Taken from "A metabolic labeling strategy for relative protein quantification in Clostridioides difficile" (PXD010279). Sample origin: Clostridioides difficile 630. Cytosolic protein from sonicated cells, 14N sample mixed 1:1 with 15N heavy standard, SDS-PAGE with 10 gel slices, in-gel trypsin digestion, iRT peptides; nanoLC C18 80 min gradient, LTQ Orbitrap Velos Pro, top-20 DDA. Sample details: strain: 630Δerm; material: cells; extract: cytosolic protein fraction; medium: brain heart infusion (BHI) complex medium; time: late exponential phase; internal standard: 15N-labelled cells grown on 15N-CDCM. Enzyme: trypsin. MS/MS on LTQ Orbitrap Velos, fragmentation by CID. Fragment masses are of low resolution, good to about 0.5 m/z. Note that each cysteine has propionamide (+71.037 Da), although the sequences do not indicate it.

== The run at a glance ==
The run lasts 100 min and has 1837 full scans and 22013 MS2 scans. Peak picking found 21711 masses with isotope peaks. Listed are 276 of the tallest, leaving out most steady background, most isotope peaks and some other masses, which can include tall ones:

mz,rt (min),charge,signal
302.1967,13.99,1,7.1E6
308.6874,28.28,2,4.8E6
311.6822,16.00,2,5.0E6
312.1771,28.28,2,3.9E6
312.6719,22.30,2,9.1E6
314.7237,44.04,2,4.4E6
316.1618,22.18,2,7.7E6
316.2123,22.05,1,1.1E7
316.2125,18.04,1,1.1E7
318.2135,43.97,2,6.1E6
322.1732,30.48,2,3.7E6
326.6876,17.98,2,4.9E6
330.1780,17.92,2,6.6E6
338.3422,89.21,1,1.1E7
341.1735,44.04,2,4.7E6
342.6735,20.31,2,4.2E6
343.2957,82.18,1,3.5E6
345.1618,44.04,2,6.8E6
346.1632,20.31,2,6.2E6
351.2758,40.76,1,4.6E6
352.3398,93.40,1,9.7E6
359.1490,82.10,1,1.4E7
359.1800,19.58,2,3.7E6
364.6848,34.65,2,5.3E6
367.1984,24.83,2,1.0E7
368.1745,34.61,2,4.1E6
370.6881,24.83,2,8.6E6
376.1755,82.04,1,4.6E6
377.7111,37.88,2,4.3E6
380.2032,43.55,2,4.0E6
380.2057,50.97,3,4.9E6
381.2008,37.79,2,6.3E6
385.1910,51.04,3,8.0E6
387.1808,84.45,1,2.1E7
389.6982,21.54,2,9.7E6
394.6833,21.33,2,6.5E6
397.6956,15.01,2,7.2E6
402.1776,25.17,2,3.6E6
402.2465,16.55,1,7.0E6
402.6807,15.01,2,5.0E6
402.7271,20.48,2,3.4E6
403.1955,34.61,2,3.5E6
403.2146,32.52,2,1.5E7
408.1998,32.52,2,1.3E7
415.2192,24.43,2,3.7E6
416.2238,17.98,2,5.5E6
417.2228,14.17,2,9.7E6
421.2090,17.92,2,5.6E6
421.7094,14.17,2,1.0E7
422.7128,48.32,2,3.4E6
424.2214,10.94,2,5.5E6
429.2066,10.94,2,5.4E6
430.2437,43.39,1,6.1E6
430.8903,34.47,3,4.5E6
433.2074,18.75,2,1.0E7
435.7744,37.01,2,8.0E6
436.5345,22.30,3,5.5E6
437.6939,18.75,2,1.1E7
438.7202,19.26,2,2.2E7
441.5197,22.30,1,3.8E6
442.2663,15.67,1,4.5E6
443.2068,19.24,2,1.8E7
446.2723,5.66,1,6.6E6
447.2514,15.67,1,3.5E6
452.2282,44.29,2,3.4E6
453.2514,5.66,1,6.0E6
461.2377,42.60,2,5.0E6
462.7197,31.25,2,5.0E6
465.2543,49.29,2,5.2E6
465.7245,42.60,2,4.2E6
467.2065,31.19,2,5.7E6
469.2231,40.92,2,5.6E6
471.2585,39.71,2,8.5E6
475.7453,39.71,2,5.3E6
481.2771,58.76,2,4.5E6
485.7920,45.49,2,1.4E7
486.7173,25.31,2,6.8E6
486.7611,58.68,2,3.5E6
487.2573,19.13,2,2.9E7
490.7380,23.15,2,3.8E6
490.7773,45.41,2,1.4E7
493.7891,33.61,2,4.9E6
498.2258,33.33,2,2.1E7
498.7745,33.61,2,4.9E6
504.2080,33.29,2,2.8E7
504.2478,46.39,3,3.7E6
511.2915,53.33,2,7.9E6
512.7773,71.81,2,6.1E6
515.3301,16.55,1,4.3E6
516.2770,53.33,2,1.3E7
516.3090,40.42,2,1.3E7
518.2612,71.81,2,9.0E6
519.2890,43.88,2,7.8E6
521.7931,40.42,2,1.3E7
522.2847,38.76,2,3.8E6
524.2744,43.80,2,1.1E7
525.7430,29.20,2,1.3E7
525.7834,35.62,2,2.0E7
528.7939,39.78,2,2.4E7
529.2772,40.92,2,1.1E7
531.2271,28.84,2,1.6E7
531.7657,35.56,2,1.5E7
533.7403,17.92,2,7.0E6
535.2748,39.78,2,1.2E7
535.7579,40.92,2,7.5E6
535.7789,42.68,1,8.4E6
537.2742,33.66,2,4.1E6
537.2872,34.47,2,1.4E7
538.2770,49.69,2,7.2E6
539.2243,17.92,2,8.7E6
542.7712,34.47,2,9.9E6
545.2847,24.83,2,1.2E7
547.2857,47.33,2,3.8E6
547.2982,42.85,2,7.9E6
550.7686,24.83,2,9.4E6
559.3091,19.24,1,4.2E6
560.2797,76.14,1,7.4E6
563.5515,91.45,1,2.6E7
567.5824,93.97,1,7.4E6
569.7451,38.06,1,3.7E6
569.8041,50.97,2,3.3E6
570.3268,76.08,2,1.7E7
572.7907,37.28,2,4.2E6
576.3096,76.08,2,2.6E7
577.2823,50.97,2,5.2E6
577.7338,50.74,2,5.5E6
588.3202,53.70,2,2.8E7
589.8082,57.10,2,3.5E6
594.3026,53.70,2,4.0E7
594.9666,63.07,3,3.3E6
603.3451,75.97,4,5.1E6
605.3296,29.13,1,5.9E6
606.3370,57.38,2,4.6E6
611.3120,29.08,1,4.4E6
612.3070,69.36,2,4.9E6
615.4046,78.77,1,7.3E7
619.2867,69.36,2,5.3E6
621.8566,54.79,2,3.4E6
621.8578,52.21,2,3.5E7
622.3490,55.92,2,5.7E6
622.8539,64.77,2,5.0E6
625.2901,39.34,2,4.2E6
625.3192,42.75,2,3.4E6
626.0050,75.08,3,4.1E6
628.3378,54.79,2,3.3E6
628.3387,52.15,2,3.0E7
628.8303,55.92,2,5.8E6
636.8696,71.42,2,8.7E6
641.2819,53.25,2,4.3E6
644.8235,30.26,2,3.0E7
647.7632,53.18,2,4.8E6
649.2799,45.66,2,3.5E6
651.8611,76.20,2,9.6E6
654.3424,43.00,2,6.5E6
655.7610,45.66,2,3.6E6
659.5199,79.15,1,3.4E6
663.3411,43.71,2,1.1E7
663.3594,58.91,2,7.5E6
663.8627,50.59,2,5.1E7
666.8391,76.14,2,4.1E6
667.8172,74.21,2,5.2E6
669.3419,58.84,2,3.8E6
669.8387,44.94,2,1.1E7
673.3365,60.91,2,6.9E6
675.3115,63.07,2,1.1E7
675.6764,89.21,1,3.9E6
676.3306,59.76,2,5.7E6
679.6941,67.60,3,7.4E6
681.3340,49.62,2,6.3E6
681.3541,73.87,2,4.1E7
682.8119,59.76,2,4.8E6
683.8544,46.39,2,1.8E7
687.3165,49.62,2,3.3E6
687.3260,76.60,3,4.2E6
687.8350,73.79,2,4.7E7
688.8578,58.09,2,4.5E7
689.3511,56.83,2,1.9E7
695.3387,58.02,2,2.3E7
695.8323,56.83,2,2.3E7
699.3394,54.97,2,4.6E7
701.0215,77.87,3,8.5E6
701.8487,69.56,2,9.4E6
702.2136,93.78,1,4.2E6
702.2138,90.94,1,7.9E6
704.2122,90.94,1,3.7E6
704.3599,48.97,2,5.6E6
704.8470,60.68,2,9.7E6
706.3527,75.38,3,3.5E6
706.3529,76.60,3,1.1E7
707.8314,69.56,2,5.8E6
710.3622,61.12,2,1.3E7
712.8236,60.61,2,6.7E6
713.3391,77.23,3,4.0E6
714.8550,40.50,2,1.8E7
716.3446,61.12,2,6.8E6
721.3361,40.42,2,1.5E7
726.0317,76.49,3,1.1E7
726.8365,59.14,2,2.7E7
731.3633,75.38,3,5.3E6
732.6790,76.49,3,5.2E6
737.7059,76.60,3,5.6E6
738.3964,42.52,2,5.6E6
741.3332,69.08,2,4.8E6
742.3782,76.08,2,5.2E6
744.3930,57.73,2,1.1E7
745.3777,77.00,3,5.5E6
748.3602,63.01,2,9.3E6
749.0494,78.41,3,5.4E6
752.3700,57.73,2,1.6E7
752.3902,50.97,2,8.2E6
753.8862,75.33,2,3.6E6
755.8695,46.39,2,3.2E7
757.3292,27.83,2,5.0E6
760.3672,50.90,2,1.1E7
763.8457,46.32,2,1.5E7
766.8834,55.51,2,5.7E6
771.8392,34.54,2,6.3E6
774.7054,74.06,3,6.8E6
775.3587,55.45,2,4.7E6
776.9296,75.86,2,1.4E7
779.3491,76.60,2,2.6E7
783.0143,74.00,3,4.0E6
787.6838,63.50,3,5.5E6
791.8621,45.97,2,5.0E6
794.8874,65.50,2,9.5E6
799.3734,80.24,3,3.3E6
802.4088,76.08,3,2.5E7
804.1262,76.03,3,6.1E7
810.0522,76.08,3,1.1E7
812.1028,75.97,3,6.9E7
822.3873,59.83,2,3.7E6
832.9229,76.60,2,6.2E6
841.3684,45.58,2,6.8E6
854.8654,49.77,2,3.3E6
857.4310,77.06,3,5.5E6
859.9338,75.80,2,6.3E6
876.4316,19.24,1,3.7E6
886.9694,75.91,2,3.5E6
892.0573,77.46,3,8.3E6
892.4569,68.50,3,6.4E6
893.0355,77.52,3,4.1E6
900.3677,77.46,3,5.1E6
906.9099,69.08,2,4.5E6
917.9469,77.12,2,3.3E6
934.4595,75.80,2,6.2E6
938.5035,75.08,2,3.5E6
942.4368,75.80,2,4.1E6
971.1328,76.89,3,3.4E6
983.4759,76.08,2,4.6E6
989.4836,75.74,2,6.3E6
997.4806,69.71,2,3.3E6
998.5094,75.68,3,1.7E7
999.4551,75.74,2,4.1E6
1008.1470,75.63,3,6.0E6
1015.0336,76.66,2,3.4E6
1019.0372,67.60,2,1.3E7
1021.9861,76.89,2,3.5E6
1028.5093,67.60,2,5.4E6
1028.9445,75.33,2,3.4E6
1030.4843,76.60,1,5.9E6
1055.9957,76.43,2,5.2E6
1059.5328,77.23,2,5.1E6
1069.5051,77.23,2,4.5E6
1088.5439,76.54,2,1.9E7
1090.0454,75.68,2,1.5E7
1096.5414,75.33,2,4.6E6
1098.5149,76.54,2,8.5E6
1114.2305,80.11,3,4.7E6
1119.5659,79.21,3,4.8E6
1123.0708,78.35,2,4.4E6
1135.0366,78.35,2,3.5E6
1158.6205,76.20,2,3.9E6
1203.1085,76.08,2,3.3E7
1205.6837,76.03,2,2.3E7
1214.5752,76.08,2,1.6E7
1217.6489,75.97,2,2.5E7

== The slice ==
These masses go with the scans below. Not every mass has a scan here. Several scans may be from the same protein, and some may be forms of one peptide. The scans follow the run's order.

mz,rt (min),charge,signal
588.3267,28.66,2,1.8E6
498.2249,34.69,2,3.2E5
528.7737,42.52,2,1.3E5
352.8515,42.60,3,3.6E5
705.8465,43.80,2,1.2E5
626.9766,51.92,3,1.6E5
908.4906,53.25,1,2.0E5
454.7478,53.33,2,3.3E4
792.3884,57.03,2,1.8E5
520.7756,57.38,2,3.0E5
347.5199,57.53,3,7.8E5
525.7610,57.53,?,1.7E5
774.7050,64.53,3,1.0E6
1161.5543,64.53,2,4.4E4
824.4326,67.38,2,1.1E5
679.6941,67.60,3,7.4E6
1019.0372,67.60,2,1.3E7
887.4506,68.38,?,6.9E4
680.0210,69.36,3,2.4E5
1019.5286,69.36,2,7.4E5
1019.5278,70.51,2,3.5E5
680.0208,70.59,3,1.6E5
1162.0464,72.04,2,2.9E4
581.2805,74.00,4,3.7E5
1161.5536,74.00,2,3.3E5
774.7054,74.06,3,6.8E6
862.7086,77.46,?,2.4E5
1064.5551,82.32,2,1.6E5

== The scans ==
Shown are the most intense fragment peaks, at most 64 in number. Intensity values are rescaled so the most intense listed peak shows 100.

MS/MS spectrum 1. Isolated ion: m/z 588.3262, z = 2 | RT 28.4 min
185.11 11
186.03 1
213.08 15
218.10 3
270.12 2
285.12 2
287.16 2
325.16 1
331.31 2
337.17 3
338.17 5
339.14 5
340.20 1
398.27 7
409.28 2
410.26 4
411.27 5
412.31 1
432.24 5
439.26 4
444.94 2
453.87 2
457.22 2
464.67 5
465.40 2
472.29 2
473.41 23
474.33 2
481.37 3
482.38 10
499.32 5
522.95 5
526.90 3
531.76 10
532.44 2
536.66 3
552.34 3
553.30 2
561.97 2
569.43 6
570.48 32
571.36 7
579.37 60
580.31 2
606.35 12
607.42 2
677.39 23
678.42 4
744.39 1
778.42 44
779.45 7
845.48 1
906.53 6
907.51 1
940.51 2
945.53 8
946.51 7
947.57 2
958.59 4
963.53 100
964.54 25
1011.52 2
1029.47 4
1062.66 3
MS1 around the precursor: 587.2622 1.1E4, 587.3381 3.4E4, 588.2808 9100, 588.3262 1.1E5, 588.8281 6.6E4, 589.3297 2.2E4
Peptide call: IVGQTACTIAK (99%)
Peak labels:
ion	m/z
y2 +AK	218.10
y3 +I	331.31
y4 +T	432.24
y5 +C	606.35
y6 +A	677.39
y7 +T	778.42
y8 +Q	906.53
y8^2	453.87
y9 +G	963.53
y10 +V	1062.66
y10^2	531.76
b2 +IV	213.08
b4 +GQ	398.27
b5 +T	499.32
b6 +A	570.48
b7 +C	744.39
b8 +T	845.48
b9 +I	958.59
b10 +A	1029.47
y9-H2O	945.53
y9-H2O^2	473.41
b5-H2O	481.37
b6-H2O	552.34
a2	185.11
y9^2 or b5-NH3	482.38
prec-H2O^2	579.37
b6 isotope	571.36
y5 isotope	607.42
y6 isotope	678.42
y7 isotope	779.45
y8 isotope	907.51
y9 isotope	964.54

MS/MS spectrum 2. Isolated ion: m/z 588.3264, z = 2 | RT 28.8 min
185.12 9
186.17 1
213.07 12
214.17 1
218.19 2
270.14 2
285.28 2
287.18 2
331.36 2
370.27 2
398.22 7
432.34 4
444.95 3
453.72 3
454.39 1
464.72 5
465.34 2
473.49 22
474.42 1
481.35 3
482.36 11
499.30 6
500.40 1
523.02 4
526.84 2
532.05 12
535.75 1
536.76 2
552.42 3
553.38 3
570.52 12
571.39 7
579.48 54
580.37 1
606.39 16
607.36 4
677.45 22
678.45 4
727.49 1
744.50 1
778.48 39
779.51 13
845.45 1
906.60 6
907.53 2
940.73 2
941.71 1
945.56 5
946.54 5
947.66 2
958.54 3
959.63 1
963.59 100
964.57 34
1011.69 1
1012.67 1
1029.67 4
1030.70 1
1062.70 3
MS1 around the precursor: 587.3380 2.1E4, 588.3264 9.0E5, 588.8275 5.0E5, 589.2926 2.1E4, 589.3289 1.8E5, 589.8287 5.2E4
The same precursor as scan 1 and at about the same time. Recurring here: scan 1's y5, y6, y7, y8, y8^2, y9, y10 and y10^2.
Peptide call: IVGQTACTIAK (99%)
Peak labels:
ion	m/z
y2 +AK	218.19
y4 +TI	432.34
y5 +C	606.39
y6 +A	677.45
y7 +T	778.48
y8 +Q	906.60
y8^2	453.72
y9 +G	963.59
y10 +V	1062.70
y10^2	532.05
b2 +IV	213.07
b4 +GQ	398.22
b5 +T	499.30
b6 +A	570.52
b8 +CT	845.45
b9 +I	958.54
b10 +A	1029.67
y9-H2O	945.56
y9-H2O^2	473.49
b5-H2O	481.35
b6-H2O	552.42
b6-NH3	553.38
a2	185.12
b5-NH3 or y9^2	482.36
prec-H2O^2	579.48
b5 isotope	500.40
y5 isotope	607.36
y6 isotope	678.45
y7 isotope	779.51
y8 isotope	907.53
b9 isotope	959.63
y9 isotope	964.57
b10 isotope	1030.70

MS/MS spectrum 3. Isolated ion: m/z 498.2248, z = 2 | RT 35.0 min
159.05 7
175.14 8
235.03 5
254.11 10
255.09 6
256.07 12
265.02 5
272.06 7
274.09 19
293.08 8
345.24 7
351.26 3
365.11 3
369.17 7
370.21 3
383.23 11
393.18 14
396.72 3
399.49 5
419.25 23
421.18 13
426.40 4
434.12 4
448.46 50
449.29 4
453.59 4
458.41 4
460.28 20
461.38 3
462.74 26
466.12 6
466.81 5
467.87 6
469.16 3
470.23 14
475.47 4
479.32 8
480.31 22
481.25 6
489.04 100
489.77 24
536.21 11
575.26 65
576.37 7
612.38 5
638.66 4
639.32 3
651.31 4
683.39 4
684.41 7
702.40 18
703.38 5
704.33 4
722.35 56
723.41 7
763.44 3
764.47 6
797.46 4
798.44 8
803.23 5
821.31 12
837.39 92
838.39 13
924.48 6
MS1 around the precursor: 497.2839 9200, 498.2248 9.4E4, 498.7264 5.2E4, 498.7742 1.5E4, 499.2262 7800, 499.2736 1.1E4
Peptide call: ASDFDDAVR (99%)
Peak labels:
ion	m/z
y1 +R	175.14
y3 +AV	345.24
y4 +D	460.28
y5 +D	575.26
y6 +F	722.35
y7 +D	837.39
y7^2	419.25
y8 +S	924.48
y8^2	462.74
b2 +AS	159.05
b3 +D	274.09
b4 +F	421.18
b5 +D	536.21
b6 +D	651.31
b8 +AV	821.31
b3-H2O	256.07
b8-H2O	803.23
a4	393.18
prec-H2O^2	489.04
y4 isotope	461.38
y5 isotope	576.37
y6 isotope	723.41
y7 isotope	838.39

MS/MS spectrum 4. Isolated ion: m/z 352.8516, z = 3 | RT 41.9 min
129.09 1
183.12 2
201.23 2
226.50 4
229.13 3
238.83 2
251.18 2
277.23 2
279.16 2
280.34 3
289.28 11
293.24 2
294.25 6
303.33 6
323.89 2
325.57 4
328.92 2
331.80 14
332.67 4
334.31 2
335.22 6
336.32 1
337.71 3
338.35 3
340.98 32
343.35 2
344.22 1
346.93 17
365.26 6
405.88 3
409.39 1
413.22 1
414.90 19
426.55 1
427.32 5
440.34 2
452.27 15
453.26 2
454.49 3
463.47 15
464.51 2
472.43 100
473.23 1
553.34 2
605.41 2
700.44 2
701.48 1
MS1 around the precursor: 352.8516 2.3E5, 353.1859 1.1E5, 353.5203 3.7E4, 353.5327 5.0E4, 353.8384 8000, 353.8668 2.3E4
Peptide call: LDKFTSAM(ox)K (99%)
Peak labels:
ion	m/z
y2 +M(ox)K	294.25
y3 +A	365.26
y4 +S	452.27
y5 +T	553.34
y6 +F	700.44
y7^2 +K	414.90
y8^2 +D	472.43
b2 +LD	229.13
b5 +KFT	605.41
b5^2	303.33
y7-H2O^2	405.88
y8-H2O^2	463.47
b6-H2O^2	337.71
y4 isotope	453.26
y6 isotope	701.48

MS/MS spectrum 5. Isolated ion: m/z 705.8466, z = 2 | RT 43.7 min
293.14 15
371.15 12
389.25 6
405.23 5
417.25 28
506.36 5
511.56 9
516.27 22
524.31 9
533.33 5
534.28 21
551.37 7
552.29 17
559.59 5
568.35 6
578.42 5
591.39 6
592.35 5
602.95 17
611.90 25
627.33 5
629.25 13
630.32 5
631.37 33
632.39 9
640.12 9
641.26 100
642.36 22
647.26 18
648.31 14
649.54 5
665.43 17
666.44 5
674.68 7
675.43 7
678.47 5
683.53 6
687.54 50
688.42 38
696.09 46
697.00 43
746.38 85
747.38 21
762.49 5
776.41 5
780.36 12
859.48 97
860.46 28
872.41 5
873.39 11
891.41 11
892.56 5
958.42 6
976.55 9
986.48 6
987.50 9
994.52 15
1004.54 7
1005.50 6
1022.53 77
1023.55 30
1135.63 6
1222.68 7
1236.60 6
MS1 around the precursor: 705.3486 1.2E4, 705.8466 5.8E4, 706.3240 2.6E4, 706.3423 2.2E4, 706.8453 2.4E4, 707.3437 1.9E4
Peptide call: TSSLYIDDVNQR (99%)
Peak labels:
ion	m/z
y3 +NQR	417.25
y4 +V	516.27
y5 +D	631.37
y6 +D	746.38
y7 +I	859.48
y8 +Y	1022.53
y9 +L	1135.63
y9^2	568.35
y10 +S	1222.68
y10^2	611.90
b4	389.25
b5 +Y	552.29
b6 +I	665.43
b7 +D	780.36
b9 +DV	994.52
b11 +NQ	1236.60
y8-H2O	1004.54
y10-H2O^2	602.95
b4-H2O	371.15
b5-H2O	534.28
b7-H2O	762.49
b9-H2O	976.55
a5	524.31
y5 isotope	632.39
b6 isotope	666.44
y6 isotope	747.38
y7 isotope	860.46
y8 isotope	1023.55

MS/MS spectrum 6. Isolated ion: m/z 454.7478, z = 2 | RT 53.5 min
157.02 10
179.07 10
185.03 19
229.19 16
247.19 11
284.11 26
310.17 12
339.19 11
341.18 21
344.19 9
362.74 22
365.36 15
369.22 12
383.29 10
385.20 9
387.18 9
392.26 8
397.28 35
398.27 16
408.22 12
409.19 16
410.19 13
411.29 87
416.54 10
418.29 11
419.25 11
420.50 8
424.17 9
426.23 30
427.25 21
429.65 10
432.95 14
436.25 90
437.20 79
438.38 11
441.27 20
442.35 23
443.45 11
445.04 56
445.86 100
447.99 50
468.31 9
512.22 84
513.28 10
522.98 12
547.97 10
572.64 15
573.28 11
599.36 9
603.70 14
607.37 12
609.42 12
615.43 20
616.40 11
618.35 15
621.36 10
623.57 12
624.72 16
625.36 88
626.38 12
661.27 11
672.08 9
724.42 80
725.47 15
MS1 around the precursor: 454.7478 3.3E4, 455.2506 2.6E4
Peptide call: SPVLAMYK (99%)
Peak labels:
ion	m/z
y2 +YK	310.17
y3 +M	441.27
y4 +A	512.22
y5 +L	625.36
y6 +V	724.42
y7^2 +P	411.29
b2 +SP	185.03
b3 +V	284.11
b4 +L	397.28
b5 +A	468.31
b6 +M	599.36
y3-NH3	424.17
a2	157.02
prec-H2O^2	445.86
y4 isotope	513.28
y5 isotope	626.38
y6 isotope	725.47

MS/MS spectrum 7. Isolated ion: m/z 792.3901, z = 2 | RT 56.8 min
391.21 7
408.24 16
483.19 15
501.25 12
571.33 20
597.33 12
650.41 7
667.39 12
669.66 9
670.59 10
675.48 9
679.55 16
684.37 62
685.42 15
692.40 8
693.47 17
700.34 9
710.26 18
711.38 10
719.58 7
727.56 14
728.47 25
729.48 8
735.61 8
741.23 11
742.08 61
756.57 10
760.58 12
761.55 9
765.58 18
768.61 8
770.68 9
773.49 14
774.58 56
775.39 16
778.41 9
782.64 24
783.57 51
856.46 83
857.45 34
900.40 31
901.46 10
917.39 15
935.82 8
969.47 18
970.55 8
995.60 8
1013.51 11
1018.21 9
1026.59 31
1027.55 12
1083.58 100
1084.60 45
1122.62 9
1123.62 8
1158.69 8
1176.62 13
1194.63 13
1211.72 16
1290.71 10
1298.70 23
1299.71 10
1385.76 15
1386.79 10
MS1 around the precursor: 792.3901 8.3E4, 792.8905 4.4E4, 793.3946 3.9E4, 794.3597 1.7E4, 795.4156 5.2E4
Peptide call: TPSSQGGIGDLYNFK (99%)
Peak labels:
ion	m/z
y3 +NFK	408.24
y4 +Y	571.33
y5 +L	684.37
y7 +GD	856.46
y8 +I	969.47
y9 +G	1026.59
y10 +G	1083.58
y11 +Q	1211.72
y12 +S	1298.70
y13 +S	1385.76
y13^2	693.47
y14^2 +P	742.08
b5	501.25
b8 +GGI	728.47
b10 +GD	900.40
b11 +L	1013.51
b12 +Y	1176.62
b13 +N	1290.71
y3-NH3	391.21
y5-NH3	667.39
y11-NH3	1194.63
b5-H2O	483.19
b7-H2O	597.33
b11-H2O	995.60
prec-H2O^2	783.57
y5 isotope	685.42
b8 isotope	729.48
y7 isotope	857.45
b10 isotope	901.46
y8 isotope	970.55
y9 isotope	1027.55
y10 isotope	1084.60
y12 isotope	1299.71
y13 isotope	1386.79

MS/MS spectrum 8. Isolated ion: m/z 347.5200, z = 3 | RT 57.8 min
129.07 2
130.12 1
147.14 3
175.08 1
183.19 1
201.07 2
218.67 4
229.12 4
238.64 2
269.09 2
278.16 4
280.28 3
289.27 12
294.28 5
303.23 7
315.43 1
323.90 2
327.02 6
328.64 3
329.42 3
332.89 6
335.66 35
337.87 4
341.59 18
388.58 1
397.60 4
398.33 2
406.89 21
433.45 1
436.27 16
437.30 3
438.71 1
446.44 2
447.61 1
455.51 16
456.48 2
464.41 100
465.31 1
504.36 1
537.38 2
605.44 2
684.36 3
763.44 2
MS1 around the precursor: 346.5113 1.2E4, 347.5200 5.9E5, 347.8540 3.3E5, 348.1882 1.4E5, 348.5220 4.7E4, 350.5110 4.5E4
Compared with scan 4, this peptide measures about 15.99 Da lighter. The peaks in common include scan 4's b2 and b5^2. Moved by the same mass, divided by the ion's charge: that scan's y2 to 278.16, y4 to 436.27, y6 to 684.36, y7^2 to 406.89, y8^2 to 464.41.
Peptide call: LDKFTSAMK (99%)
Peak labels:
ion	m/z
y1 +K	147.14
y2 +M	278.16
y4 +SA	436.27
y4^2	218.67
y6 +FT	684.36
y7^2 +K	406.89
y8^2 +D	464.41
b2 +LD	229.12
b5^2 +KFT	303.23
b7 +SA	763.44
y1-H2O	129.07
y8-H2O^2	455.51
b5-H2O^2	294.28
b6-H2O^2	337.87
prec-H2O^3	341.59
y4 isotope	437.30

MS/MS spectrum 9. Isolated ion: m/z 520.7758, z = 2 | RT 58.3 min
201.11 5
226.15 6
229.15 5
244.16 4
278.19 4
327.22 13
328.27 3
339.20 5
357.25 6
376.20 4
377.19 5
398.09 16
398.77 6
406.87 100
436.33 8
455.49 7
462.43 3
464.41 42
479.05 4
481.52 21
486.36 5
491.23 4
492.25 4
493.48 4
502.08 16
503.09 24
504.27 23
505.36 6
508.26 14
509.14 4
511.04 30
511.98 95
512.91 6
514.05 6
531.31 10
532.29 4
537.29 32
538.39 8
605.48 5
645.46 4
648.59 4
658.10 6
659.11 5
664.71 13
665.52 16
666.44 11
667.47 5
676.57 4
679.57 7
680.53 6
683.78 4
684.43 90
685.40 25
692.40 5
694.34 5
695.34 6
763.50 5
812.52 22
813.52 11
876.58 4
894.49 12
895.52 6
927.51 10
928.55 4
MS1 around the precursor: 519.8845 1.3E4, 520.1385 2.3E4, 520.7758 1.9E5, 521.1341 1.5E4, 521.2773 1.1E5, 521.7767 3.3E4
The same neutral mass as scan 8, in a different charge state. Recurring here: that scan's b2, b7, y2, y4, y6, y7^2 and y8^2.
Peptide call: LDKFTSAMK (99%)
Peak labels:
ion	m/z
y2 +MK	278.19
y4 +SA	436.33
y5 +T	537.29
y6 +F	684.43
y7 +K	812.52
y7^2	406.87
y8 +D	927.51
y8^2	464.41
b2 +LD	229.15
b3 +K	357.25
b5 +FT	605.48
b6 +S	692.40
b7 +A	763.50
b8 +M	894.49
b3-H2O	339.20
b4-H2O	486.36
a2	201.11
prec-H2O^2	511.98
y5 isotope	538.39
y6 isotope	685.40
y7 isotope	813.52
b8 isotope	895.52
y8 isotope	928.55

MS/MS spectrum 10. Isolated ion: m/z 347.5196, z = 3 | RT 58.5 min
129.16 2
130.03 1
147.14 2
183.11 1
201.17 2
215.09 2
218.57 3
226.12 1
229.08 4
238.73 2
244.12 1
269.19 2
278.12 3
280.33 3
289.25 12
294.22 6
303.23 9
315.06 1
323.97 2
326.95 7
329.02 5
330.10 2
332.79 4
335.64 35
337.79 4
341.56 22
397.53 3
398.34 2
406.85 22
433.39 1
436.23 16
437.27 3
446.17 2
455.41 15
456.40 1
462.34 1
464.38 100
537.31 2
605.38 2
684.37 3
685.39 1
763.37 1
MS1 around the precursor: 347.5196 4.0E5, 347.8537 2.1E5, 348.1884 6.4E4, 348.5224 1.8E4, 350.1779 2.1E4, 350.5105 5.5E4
The same neutral mass as scan 9, at another charge and at about the same time. Shared peaks include scan 9's b5, b7, y2, y4, y5, y6, y7^2 and y8^2.
Peptide call: LDKFTSAMK (99%)
Peak labels:
ion	m/z
y1 +K	147.14
y2 +M	278.12
y4 +SA	436.23
y4^2	218.57
y5 +T	537.31
y6 +F	684.37
y7^2 +K	406.85
y8^2 +D	464.38
b2 +LD	229.08
b5 +KFT	605.38
b5^2	303.23
b7 +SA	763.37
y1-H2O	129.16
y8-H2O^2	455.41
b5-H2O^2	294.22
b6-H2O^2	337.79
a2	201.17
prec-H2O^3	341.56
y4 isotope	437.27
y6 isotope	685.39

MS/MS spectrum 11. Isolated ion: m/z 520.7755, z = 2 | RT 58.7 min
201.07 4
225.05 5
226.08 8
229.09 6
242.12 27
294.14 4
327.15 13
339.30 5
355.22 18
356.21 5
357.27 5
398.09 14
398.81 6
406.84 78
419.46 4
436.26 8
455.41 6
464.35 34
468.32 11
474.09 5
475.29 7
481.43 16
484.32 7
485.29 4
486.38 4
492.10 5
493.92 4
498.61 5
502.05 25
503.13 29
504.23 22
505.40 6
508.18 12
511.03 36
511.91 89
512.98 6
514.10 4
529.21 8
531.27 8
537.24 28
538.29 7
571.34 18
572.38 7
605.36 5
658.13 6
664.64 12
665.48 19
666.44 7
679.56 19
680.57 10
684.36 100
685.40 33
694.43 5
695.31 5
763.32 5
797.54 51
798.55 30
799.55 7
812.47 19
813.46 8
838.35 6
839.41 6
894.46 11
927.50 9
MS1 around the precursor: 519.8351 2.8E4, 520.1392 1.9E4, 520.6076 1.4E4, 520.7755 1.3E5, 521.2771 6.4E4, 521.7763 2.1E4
Same neutral mass as scan 10, at another charge and at about the same time. Recurring here: scan 10's b2, b5, b7, y4, y5, y6, y7^2 and y8^2.
Peptide call: LDKFTSAMK (99%)
Peak labels:
ion	m/z
y4	436.26
y5 +T	537.24
y6 +F	684.36
y7 +K	812.47
y7^2	406.84
y8 +D	927.50
y8^2	464.35
b2 +LD	229.09
b3 +K	357.27
b5 +FT	605.36
b7 +SA	763.32
b8 +M	894.46
b3-H2O	339.30
a2	201.07
prec-H2O^2	511.91
y5 isotope	538.29
y6 isotope	685.40
y7 isotope	813.46

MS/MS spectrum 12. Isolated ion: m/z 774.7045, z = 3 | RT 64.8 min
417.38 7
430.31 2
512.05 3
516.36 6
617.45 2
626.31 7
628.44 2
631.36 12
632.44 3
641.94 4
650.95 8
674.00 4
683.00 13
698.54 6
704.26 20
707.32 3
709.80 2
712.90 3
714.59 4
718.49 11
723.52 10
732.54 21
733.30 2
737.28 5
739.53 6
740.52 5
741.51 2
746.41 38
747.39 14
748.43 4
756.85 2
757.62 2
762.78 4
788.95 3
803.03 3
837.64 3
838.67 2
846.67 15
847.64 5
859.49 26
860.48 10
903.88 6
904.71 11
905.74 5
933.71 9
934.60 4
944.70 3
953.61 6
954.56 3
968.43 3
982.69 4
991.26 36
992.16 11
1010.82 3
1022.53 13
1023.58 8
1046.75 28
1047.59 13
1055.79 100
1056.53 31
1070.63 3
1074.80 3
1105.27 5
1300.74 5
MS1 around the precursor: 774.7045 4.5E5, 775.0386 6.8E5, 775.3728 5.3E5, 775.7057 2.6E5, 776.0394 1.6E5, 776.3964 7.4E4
Compared with scan 5, the neutral mass is about 911.41 Da heavier. Shared peaks include scan 5's y3, y4, y5, y6, y7 and y8. Shifted by that mass: scan 5's b4 to 1300.74 (b13 here).
Peptide call: LVEDGGFGHTSSLYIDDVNQR (99%)
Peak labels:
ion	m/z
y3 +NQR	417.38
y4 +V	516.36
y5 +D	631.36
y6 +D	746.41
y7 +I	859.49
y7^2	430.31
y8 +Y	1022.53
y14^2	803.03
y17^2 +GGF	933.71
y18^2 +D	991.26
y19^2 +E	1055.79
y19^3	704.26
y20^2 +V	1105.27
b7	718.49
b13	1300.74
b13^2	650.95
b14^2 +Y	732.54
b15^2 +I	788.95
b16^2 +D	846.67
b18^2 +DV	953.61
b20^2 +NQ	1074.80
y19-H2O^2	1046.75
b14-H2O^2	723.52
y5 isotope	632.44
y6 isotope	747.39
y7 isotope	860.48
y8 isotope	1023.58

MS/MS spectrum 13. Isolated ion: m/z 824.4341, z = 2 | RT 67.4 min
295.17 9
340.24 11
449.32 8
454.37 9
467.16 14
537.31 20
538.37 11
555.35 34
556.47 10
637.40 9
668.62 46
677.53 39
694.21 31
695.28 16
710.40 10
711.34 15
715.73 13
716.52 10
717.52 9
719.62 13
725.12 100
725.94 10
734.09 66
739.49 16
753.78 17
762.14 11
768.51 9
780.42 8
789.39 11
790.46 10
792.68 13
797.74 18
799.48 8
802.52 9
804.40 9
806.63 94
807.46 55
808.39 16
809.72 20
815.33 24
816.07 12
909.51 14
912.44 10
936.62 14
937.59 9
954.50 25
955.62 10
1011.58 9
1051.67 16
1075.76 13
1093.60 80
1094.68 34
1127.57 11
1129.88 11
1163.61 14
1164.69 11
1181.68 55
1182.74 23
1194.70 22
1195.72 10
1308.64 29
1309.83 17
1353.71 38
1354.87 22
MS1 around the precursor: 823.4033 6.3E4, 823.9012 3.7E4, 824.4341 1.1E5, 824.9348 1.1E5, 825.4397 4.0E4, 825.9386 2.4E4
Peptide call: ILINTPSSQGGIGDLY (99%)
Peak labels:
ion	m/z
y2 +LY	295.17
y4 +GD	467.16
y6 +GI	637.40
y7 +G	694.21
y9 +SQ	909.51
y11 +PS	1093.60
y12 +T	1194.70
y13 +N	1308.64
b3 +ILI	340.24
b4 +N	454.37
b5 +T	555.35
b7 +PS	739.49
b9 +SQ	954.50
b10 +G	1011.58
b12 +GI	1181.68
b14 +GD	1353.71
y8-H2O	804.40
b5-H2O	537.31
b9-H2O	936.62
b12-H2O	1163.61
prec-H2O^2	815.33
b5 isotope	556.47
y7 isotope	695.28
b9-H2O isotope	937.59
b9 isotope	955.62
y11 isotope	1094.68
b12-H2O isotope	1164.69
b12 isotope	1182.74
y12 isotope	1195.72
y13 isotope	1309.83
b14 isotope	1354.87

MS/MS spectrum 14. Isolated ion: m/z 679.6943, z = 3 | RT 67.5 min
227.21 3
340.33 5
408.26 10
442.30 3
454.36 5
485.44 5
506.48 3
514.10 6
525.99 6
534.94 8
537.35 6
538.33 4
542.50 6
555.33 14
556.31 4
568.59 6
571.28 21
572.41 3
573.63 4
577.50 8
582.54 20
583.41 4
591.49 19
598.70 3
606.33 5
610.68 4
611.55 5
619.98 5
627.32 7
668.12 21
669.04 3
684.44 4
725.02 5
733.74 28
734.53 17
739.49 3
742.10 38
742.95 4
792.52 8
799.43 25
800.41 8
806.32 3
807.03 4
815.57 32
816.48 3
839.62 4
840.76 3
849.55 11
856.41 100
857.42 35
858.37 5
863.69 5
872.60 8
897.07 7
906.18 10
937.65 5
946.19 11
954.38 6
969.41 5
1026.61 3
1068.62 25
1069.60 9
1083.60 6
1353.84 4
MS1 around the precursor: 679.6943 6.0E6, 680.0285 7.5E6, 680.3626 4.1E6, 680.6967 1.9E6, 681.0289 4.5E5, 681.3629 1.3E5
Compared with scan 13, this peptide measures about 389.21 Da heavier. Recurring here: that scan's b3, b4, b5, b7 and b14. Moved by the same mass: scan 13's y4 to 856.41 (y7 here), y6 to 1026.61 (y9 here), y7 to 1083.60 (y10 here).
Peptide call: ILINTPSSQGGIGDLYNFK (99%)
Peak labels:
ion	m/z
y3 +NFK	408.26
y4 +Y	571.28
y6 +DL	799.43
y7 +G	856.41
y8 +I	969.41
y8^2	485.44
y9 +G	1026.61
y10 +G	1083.60
y10^2	542.50
y11^2 +Q	606.33
y14^2 +PSS	742.10
y15^2 +T	792.52
y16^2 +N	849.55
y17^2 +I	906.18
b2 +IL	227.21
b3 +I	340.33
b4 +N	454.36
b5 +T	555.33
b7 +PS	739.49
b10^2 +SQG	506.48
b11 +G	1068.62
b11^2	534.94
b12^2 +I	591.49
b13^2 +G	619.98
b14 +D	1353.84
b16^2 +LY	815.57
b17^2 +N	872.60
b18^2 +F	946.19
b5-H2O	537.35
b12-H2O^2	582.54
b15-H2O^2	725.02
b5 isotope	556.31
y4 isotope	572.41
y6 isotope	800.41
y7 isotope	857.42
b11 isotope	1069.60

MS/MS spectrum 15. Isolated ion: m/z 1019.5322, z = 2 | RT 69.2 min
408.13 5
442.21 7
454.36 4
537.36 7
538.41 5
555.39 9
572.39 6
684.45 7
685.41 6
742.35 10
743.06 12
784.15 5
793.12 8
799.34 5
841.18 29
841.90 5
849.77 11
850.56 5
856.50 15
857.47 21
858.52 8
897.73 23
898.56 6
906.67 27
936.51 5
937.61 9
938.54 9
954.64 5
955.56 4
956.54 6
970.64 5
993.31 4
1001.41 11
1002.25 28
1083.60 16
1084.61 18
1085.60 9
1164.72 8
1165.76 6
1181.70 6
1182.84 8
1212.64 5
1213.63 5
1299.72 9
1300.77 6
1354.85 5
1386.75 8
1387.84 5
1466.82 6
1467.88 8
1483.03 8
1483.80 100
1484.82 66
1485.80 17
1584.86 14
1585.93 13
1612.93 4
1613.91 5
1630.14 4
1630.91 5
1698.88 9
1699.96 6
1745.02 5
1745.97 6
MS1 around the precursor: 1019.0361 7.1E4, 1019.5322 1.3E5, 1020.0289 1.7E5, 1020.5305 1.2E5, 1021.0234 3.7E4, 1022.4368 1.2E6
Peptide call: ILINTPSSQ(deam)GGIGDLYNFK (45%) / ILINTPSSQGGIGDLYN(deam)FK (15%)
Peak labels, assuming the first:
ion	m/z
y5	684.45
y6 +D	799.34
y7 +G	856.50
y10 +GGI	1083.60
y11 +Q(deam)	1212.64
y12 +S	1299.72
y13 +S	1386.75
y14 +P	1483.80
y14^2	742.35
y15 +T	1584.86
y15^2	793.12
y16 +N	1698.88
y17^2 +I	906.67
b4	454.36
b5 +T	555.39
b9	955.56
b12 +GGI	1182.84
b14 +GD	1354.85
b15 +L	1467.88
b16 +Y	1630.91
b17 +N	1745.02
y14-NH3	1466.82
y16-H2O^2	841.18
y17-H2O^2	897.73
b5-H2O	537.36
b9-H2O	937.61
b9-NH3	938.54
b12-H2O	1164.72
b16-H2O	1612.93
b16-NH3	1613.91
y12 isotope	1300.77
y13 isotope	1387.84
y14 isotope	1484.82
y15 isotope	1585.93
y16 isotope	1699.96
b17 isotope	1745.97

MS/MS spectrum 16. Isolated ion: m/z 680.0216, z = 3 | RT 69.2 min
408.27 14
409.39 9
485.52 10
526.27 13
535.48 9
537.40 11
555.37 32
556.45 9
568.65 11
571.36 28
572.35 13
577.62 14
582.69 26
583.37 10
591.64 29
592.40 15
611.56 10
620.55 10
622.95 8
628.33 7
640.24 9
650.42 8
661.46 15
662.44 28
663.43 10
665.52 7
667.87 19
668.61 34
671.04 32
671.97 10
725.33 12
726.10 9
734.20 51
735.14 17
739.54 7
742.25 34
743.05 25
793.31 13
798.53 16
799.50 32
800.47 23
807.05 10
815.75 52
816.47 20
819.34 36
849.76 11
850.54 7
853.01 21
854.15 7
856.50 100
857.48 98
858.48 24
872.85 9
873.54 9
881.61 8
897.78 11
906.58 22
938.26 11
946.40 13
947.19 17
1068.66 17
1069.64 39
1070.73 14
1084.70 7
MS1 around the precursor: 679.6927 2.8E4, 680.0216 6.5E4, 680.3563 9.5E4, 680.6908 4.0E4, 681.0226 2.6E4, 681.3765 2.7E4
Against scan 14, this peptide measures about 0.98 Da heavier. Shared peaks include that scan's b16^2, y3, y4, y6, y7, y8^2, y14^2 and y17^2.
Peptide call: ILINTPSSQ(deam)GGIGDLYNFK (55%) / ILINTPSSQGGIGDLYN(deam)FK (10%)
Peak labels, assuming the first:
ion	m/z
y3 +NFK	408.27
y4 +Y	571.36
y6 +DL	799.50
y7 +G	856.50
y8^2 +I	485.52
y12^2	650.42
y14^2 +PS	742.25
y17^2 +INT	906.58
b5	555.37
b7 +PS	739.54
b11	1069.64
b11^2	535.48
b13^2 +IG	620.55
b16^2 +DLY	815.75
b5-H2O	537.40
b13-H2O^2	611.56
a8	798.53
b5 isotope	556.45
y4 isotope	572.35
b11 isotope	1070.73

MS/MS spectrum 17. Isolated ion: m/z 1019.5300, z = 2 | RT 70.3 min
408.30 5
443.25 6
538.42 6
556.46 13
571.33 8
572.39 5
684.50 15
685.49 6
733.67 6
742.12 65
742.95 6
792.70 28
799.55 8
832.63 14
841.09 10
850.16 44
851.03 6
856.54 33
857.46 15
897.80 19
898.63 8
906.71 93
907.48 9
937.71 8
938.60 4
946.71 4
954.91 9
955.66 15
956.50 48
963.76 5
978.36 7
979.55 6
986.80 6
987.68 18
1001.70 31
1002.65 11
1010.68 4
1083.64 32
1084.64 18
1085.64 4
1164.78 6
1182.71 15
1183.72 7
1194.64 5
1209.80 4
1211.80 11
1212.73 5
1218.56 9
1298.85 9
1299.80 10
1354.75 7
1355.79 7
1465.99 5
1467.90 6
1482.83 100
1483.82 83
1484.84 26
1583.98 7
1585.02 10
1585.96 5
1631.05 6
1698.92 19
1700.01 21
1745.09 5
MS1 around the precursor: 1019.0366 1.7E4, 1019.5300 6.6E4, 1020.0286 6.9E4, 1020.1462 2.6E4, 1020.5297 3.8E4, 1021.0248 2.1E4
Against scan 14, this peptide measures about 0.98 Da heavier. Shared peaks include that scan's y3, y4, y6, y7, y10, y14^2 and y15^2.
Peptide call: ILIN(deam)TPSSQGGIGDLYNFK (85%) / ILINTPSSQ(deam)GGIGDLYNFK (10%)
Peak labels, assuming the first:
ion	m/z
y3 +NFK	408.30
y4 +Y	571.33
y5 +L	684.50
y6 +D	799.55
y7 +G	856.54
y10 +GGI	1083.64
y11 +Q	1211.80
y12 +S	1298.85
y14 +PS	1482.83
y14^2	742.12
y15 +T	1583.98
y15^2	792.70
y16 +N(deam)	1698.92
y16^2	850.16
y17^2 +I	906.71
b5	556.46
b9	955.66
b12 +GGI	1182.71
b14 +GD	1354.75
b15 +L	1467.90
b16 +Y	1631.05
b17 +N	1745.09
y11-NH3	1194.64
y16-H2O^2	841.09
b5-H2O	538.42
b9-H2O	937.71
b12-H2O	1164.78
prec-H2O^2	1010.68
y5 isotope	685.49
y7 isotope	857.46
y10 isotope	1084.64
b12 isotope	1183.72
y11 isotope	1212.73
b14 isotope	1355.79
y14 isotope	1483.82
y16 isotope	1700.01

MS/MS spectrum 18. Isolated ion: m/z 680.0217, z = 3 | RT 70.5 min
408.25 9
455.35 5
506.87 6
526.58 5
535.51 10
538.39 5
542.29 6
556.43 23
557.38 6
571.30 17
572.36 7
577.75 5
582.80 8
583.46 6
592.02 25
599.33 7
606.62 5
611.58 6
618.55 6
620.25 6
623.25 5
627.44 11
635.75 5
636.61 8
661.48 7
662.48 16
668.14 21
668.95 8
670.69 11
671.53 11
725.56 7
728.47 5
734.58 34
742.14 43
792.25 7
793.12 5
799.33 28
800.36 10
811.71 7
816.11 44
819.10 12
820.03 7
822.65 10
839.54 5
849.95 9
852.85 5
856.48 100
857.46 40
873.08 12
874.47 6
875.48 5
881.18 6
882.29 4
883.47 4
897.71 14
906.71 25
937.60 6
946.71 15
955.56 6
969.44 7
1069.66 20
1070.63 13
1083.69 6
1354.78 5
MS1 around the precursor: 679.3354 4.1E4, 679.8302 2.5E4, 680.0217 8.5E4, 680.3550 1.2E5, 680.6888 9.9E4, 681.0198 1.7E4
The same neutral mass as scan 17, in a different charge state and at about the same time. Shared peaks include that scan's y3, y4, y6, y7, y10, y14^2, y16^2 and y17^2.
Peptide call: ILIN(deam)TPSSQGGIGDLYNFK (95%)
Peak labels:
ion	m/z
y3 +NFK	408.25
y4 +Y	571.30
y6 +DL	799.33
y7 +G	856.48
y8 +I	969.44
y10 +GG	1083.69
y10^2	542.29
y14^2	742.14
y16^2 +N(deam)T	849.95
y17^2 +I	906.71
b4	455.35
b5 +T	556.43
b9	955.56
b10^2 +G	506.87
b11 +G	1069.66
b11^2	535.51
b12^2 +I	592.02
b14 +GD	1354.78
b15^2 +L	734.58
b16^2 +Y	816.11
b17^2 +N	873.08
b18^2 +F	946.71
y17-H2O^2	897.71
b5-H2O	538.39
b12-H2O^2	582.80
b15-H2O^2	725.56
b5 isotope	557.38
y4 isotope	572.36
y6 isotope	800.36
y7 isotope	857.46
b11 isotope	1070.63

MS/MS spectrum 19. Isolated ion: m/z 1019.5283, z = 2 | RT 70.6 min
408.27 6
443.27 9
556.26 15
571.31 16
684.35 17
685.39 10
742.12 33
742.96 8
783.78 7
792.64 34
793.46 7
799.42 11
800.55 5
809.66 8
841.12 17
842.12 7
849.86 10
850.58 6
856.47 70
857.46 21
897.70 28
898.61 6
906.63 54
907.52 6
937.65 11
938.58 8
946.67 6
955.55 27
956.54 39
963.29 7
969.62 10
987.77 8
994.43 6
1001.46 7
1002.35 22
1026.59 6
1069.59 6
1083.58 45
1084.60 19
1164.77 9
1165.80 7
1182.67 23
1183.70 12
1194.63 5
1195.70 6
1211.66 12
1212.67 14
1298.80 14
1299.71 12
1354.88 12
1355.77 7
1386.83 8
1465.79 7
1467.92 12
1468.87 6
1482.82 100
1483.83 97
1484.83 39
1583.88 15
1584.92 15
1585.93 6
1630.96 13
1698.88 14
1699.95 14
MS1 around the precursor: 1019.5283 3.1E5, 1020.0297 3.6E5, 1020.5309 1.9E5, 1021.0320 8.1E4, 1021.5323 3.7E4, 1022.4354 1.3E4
The same neutral mass as scan 18, at another charge and at about the same time. The peaks in common include that scan's y4, y6, y7, y8, y10, y14^2, y16^2 and y17^2.
Peptide call: ILIN(deam)TPSSQGGIGDLYNFK (85%) / ILINTPSSQ(deam)GGIGDLYNFK (10%)
Peak labels, assuming the first:
ion	m/z
y3 +NFK	408.27
y4 +Y	571.31
y5 +L	684.35
y6 +D	799.42
y7 +G	856.47
y8 +I	969.62
y9 +G	1026.59
y10 +G	1083.58
y11 +Q	1211.66
y12 +S	1298.80
y14 +PS	1482.82
y14^2	742.12
y15 +T	1583.88
y15^2	792.64
y16 +N(deam)	1698.88
y16^2	849.86
y17^2 +I	906.63
y18^2 +L	963.29
b5	556.26
b9	955.55
b11 +GG	1069.59
b12 +I	1182.67
b15 +GDL	1467.92
b16 +Y	1630.96
y11-NH3	1194.63
y14-NH3	1465.79
y16-H2O^2	841.12
y17-H2O^2	897.70
b10-H2O	994.43
y6 isotope	800.55
y7 isotope	857.46
y10 isotope	1084.60
b12 isotope	1183.70
y12 isotope	1299.71
b15 isotope	1468.87
y14 isotope	1483.83
y15 isotope	1584.92
y16 isotope	1699.95

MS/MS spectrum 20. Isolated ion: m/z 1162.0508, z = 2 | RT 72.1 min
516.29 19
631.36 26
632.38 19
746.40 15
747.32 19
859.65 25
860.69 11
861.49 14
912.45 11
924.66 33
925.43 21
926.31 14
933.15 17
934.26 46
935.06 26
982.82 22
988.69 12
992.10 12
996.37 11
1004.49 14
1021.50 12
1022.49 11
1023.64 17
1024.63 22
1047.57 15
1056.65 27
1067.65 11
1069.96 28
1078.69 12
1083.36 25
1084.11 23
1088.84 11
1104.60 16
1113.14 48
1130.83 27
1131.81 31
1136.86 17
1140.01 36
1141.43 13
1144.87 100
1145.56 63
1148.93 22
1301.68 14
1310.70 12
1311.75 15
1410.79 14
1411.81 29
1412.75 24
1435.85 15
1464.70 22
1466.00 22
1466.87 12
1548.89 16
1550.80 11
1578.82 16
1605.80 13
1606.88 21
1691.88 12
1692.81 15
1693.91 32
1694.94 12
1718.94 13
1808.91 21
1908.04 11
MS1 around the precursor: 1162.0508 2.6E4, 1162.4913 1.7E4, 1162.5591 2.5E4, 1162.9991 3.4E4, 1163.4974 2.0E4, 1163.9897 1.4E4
Peptide call: unassigned

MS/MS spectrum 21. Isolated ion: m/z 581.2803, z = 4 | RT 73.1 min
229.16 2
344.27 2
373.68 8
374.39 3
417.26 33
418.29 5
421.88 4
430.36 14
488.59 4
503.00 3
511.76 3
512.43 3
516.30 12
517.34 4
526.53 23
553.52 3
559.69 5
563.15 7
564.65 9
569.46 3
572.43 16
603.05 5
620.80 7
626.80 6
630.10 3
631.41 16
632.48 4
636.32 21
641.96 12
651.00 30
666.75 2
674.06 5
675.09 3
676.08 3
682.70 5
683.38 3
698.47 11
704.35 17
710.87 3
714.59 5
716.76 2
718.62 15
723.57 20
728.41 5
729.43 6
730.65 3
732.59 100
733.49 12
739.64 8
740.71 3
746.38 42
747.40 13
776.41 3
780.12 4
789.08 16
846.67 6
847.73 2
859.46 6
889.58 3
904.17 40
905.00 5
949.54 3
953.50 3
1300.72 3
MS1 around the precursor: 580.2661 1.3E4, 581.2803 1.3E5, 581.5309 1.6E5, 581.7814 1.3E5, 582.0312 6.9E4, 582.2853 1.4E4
Same neutral mass as scan 12, in a different charge state, but 8 min later. Shared peaks include that scan's b18^2, y3, y4, y5, y6, y7, y7^2 and y19^3.
Peptide call: LVEDGGFGHTSSLYIDDVNQR (90%)
Peak labels:
ion	m/z
y3 +NQR	417.26
y4 +V	516.30
y5 +D	631.41
y6 +D	746.38
y6^2	373.68
y7 +I	859.46
y7^2	430.36
y8^2 +Y	511.76
y19^3	704.35
b13	1300.72
b13^2	651.00
b14^2 +Y	732.59
b15^2 +I	789.08
b16^2 +D	846.67
b17^2 +D	904.17
b18^2 +V	953.50
y6-H2O	728.41
y6-NH3	729.43
b13-H2O^2	641.96
b14-H2O^2	723.57
y3 isotope	418.29
y4 isotope	517.34
y5 isotope	632.48

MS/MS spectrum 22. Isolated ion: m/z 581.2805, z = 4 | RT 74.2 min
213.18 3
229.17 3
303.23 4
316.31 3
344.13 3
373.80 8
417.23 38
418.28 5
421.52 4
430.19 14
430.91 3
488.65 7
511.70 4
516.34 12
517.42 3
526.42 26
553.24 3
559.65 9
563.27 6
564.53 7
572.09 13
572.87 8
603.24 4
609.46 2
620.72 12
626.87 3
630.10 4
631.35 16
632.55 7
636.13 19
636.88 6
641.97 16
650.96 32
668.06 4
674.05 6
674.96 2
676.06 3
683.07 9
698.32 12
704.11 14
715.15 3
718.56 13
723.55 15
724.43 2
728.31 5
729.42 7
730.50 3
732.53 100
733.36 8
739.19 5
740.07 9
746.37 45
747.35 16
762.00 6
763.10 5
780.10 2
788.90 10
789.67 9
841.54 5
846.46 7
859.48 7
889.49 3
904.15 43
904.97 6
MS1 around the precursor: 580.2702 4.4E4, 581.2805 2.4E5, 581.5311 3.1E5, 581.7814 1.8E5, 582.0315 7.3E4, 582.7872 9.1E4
Same precursor as scan 21. Recurring here: scan 21's y3, y4, y5, y6, y6^2, y7, y7^2 and y19^3.
Peptide call: LVEDGGFGHTSSLYIDDVNQR (99%)
Peak labels:
ion	m/z
y2 +QR	303.23
y3 +N	417.23
y4 +V	516.34
y5 +D	631.35
y6 +D	746.37
y6^2	373.80
y7 +I	859.48
y7^2	430.19
y19^3	704.11
b2 +LV	213.18
b13^2	650.96
b14^2 +Y	732.53
b15^2 +I	788.90
b16^2 +D	846.46
b17^2 +D	904.15
y7-H2O	841.54
b13-H2O^2	641.97
b14-H2O^2	723.55
y3 isotope	418.28
y4 isotope	517.42
y6 isotope	747.35

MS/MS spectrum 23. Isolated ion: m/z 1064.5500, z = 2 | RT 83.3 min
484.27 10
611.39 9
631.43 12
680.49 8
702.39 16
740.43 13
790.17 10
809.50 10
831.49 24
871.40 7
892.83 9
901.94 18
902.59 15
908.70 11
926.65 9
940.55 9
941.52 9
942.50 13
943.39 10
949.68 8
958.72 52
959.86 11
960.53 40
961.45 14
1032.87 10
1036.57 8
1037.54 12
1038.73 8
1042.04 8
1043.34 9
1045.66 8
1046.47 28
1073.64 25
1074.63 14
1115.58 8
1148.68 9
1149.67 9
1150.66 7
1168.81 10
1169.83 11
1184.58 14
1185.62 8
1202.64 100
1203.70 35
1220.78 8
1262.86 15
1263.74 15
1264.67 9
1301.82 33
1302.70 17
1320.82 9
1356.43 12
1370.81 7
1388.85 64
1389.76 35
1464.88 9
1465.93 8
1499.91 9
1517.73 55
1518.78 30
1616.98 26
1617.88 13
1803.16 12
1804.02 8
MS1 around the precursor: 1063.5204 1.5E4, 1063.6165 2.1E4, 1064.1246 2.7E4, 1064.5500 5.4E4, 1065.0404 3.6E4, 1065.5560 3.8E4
Peptide call: VLIGEVESVEIEEAFAHEK (90%)
Peak labels:
ion	m/z
y4	484.27
y5 +F	631.43
y6 +A	702.39
y7 +E	831.49
y8 +E	960.53
y9 +I	1073.64
y10 +E	1202.64
y11 +V	1301.82
y12 +S	1388.85
y13 +E	1517.73
y14 +V	1616.98
y16 +GE	1803.16
y16^2	901.94
y17^2 +I	958.72
b6	611.39
b7 +E	740.43
b9 +SV	926.65
b11 +EI	1168.81
y8-H2O	942.50
y10-H2O	1184.58
y12-H2O	1370.81
b8-H2O	809.50
b9-H2O	908.70
b10-H2O	1037.54
y8-H2O isotope	943.39
y8 isotope	961.45
b10-H2O isotope	1038.73
y9 isotope	1074.63
y10 isotope	1203.70
y11 isotope	1302.70
y12 isotope	1389.76
y13 isotope	1518.78
y14 isotope	1617.88
y16 isotope	1804.02

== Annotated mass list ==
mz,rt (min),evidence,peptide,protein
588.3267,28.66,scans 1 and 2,IVGQTACTIAK,Aldehyde-alcohol dehydrogenase (A0AB74Q8D4)
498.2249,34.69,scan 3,ASDFDDAVR,Aldehyde-alcohol dehydrogenase (A0AB74Q8D4)
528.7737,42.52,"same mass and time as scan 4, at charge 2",LDKFTSAM(ox)K,Aldehyde-alcohol dehydrogenase (A0AB74Q8D4)
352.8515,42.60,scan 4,LDKFTSAM(ox)K,Aldehyde-alcohol dehydrogenase (A0AB74Q8D4)
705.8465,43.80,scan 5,TSSLYIDDVNQR,Aldehyde-alcohol dehydrogenase (A0AB74Q8D4)
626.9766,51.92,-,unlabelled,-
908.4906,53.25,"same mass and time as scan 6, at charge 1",SPVLAMYK,Aldehyde-alcohol dehydrogenase (A0AB74Q8D4)
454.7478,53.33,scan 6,SPVLAMYK,Aldehyde-alcohol dehydrogenase (A0AB74Q8D4)
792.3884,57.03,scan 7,TPSSQGGIGDLYNFK,Aldehyde-alcohol dehydrogenase (A0AB74Q8D4)
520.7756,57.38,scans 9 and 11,LDKFTSAMK,Aldehyde-alcohol dehydrogenase (A0AB74Q8D4)
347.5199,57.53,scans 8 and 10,LDKFTSAMK,Aldehyde-alcohol dehydrogenase (A0AB74Q8D4)
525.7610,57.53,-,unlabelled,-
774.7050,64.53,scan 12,LVEDGGFGHTSSLYIDDVNQR,Aldehyde-alcohol dehydrogenase (A0AB74Q8D4)
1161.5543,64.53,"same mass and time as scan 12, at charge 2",LVEDGGFGHTSSLYIDDVNQR,Aldehyde-alcohol dehydrogenase (A0AB74Q8D4)
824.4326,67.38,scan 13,ILINTPSSQGGIGDLY,Aldehyde-alcohol dehydrogenase (A0AB74Q8D4)
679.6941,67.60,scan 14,ILINTPSSQGGIGDLYNFK,Aldehyde-alcohol dehydrogenase (A0AB74Q8D4)
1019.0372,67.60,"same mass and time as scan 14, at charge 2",ILINTPSSQGGIGDLYNFK,Aldehyde-alcohol dehydrogenase (A0AB74Q8D4)
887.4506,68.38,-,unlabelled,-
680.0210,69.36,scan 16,ILINTPSSQ(deam)GGIGDLYNFK (uncertain),"Aldehyde-alcohol dehydrogenase (A0AB74Q8D4), if the peptide is right"
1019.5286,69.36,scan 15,ILINTPSSQ(deam)GGIGDLYNFK (only a guess),"Aldehyde-alcohol dehydrogenase (A0AB74Q8D4), if the peptide is right"
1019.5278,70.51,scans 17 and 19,ILIN(deam)TPSSQGGIGDLYNFK (site uncertain),Aldehyde-alcohol dehydrogenase (A0AB74Q8D4)
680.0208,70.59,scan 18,ILIN(deam)TPSSQGGIGDLYNFK,Aldehyde-alcohol dehydrogenase (A0AB74Q8D4)
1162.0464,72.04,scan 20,unlabelled,-
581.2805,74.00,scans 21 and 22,LVEDGGFGHTSSLYIDDVNQR,Aldehyde-alcohol dehydrogenase (A0AB74Q8D4)
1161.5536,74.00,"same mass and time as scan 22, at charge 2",LVEDGGFGHTSSLYIDDVNQR,Aldehyde-alcohol dehydrogenase (A0AB74Q8D4)
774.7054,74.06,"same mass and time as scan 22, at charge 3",LVEDGGFGHTSSLYIDDVNQR,Aldehyde-alcohol dehydrogenase (A0AB74Q8D4)
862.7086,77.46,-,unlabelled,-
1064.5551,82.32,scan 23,VLIGEVESVEIEEAFAHEK,Aldehyde-alcohol dehydrogenase (A0AB74Q8D4)

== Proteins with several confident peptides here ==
- Scans 1, 2, 3, 4, 5, 6, 7, 8, 9, 10, 11, 12, 13, 14, 17, 18, 19, 21, 22 and 23: 10 peptides of Aldehyde-alcohol dehydrogenase (adhE_1, A0AB74Q8D4). These scans cover residues 316-326, 338-356, 358-374, 379-399, 402-410 and 414-432 of its 884 residues. Scans 15 and 16 may belong here too.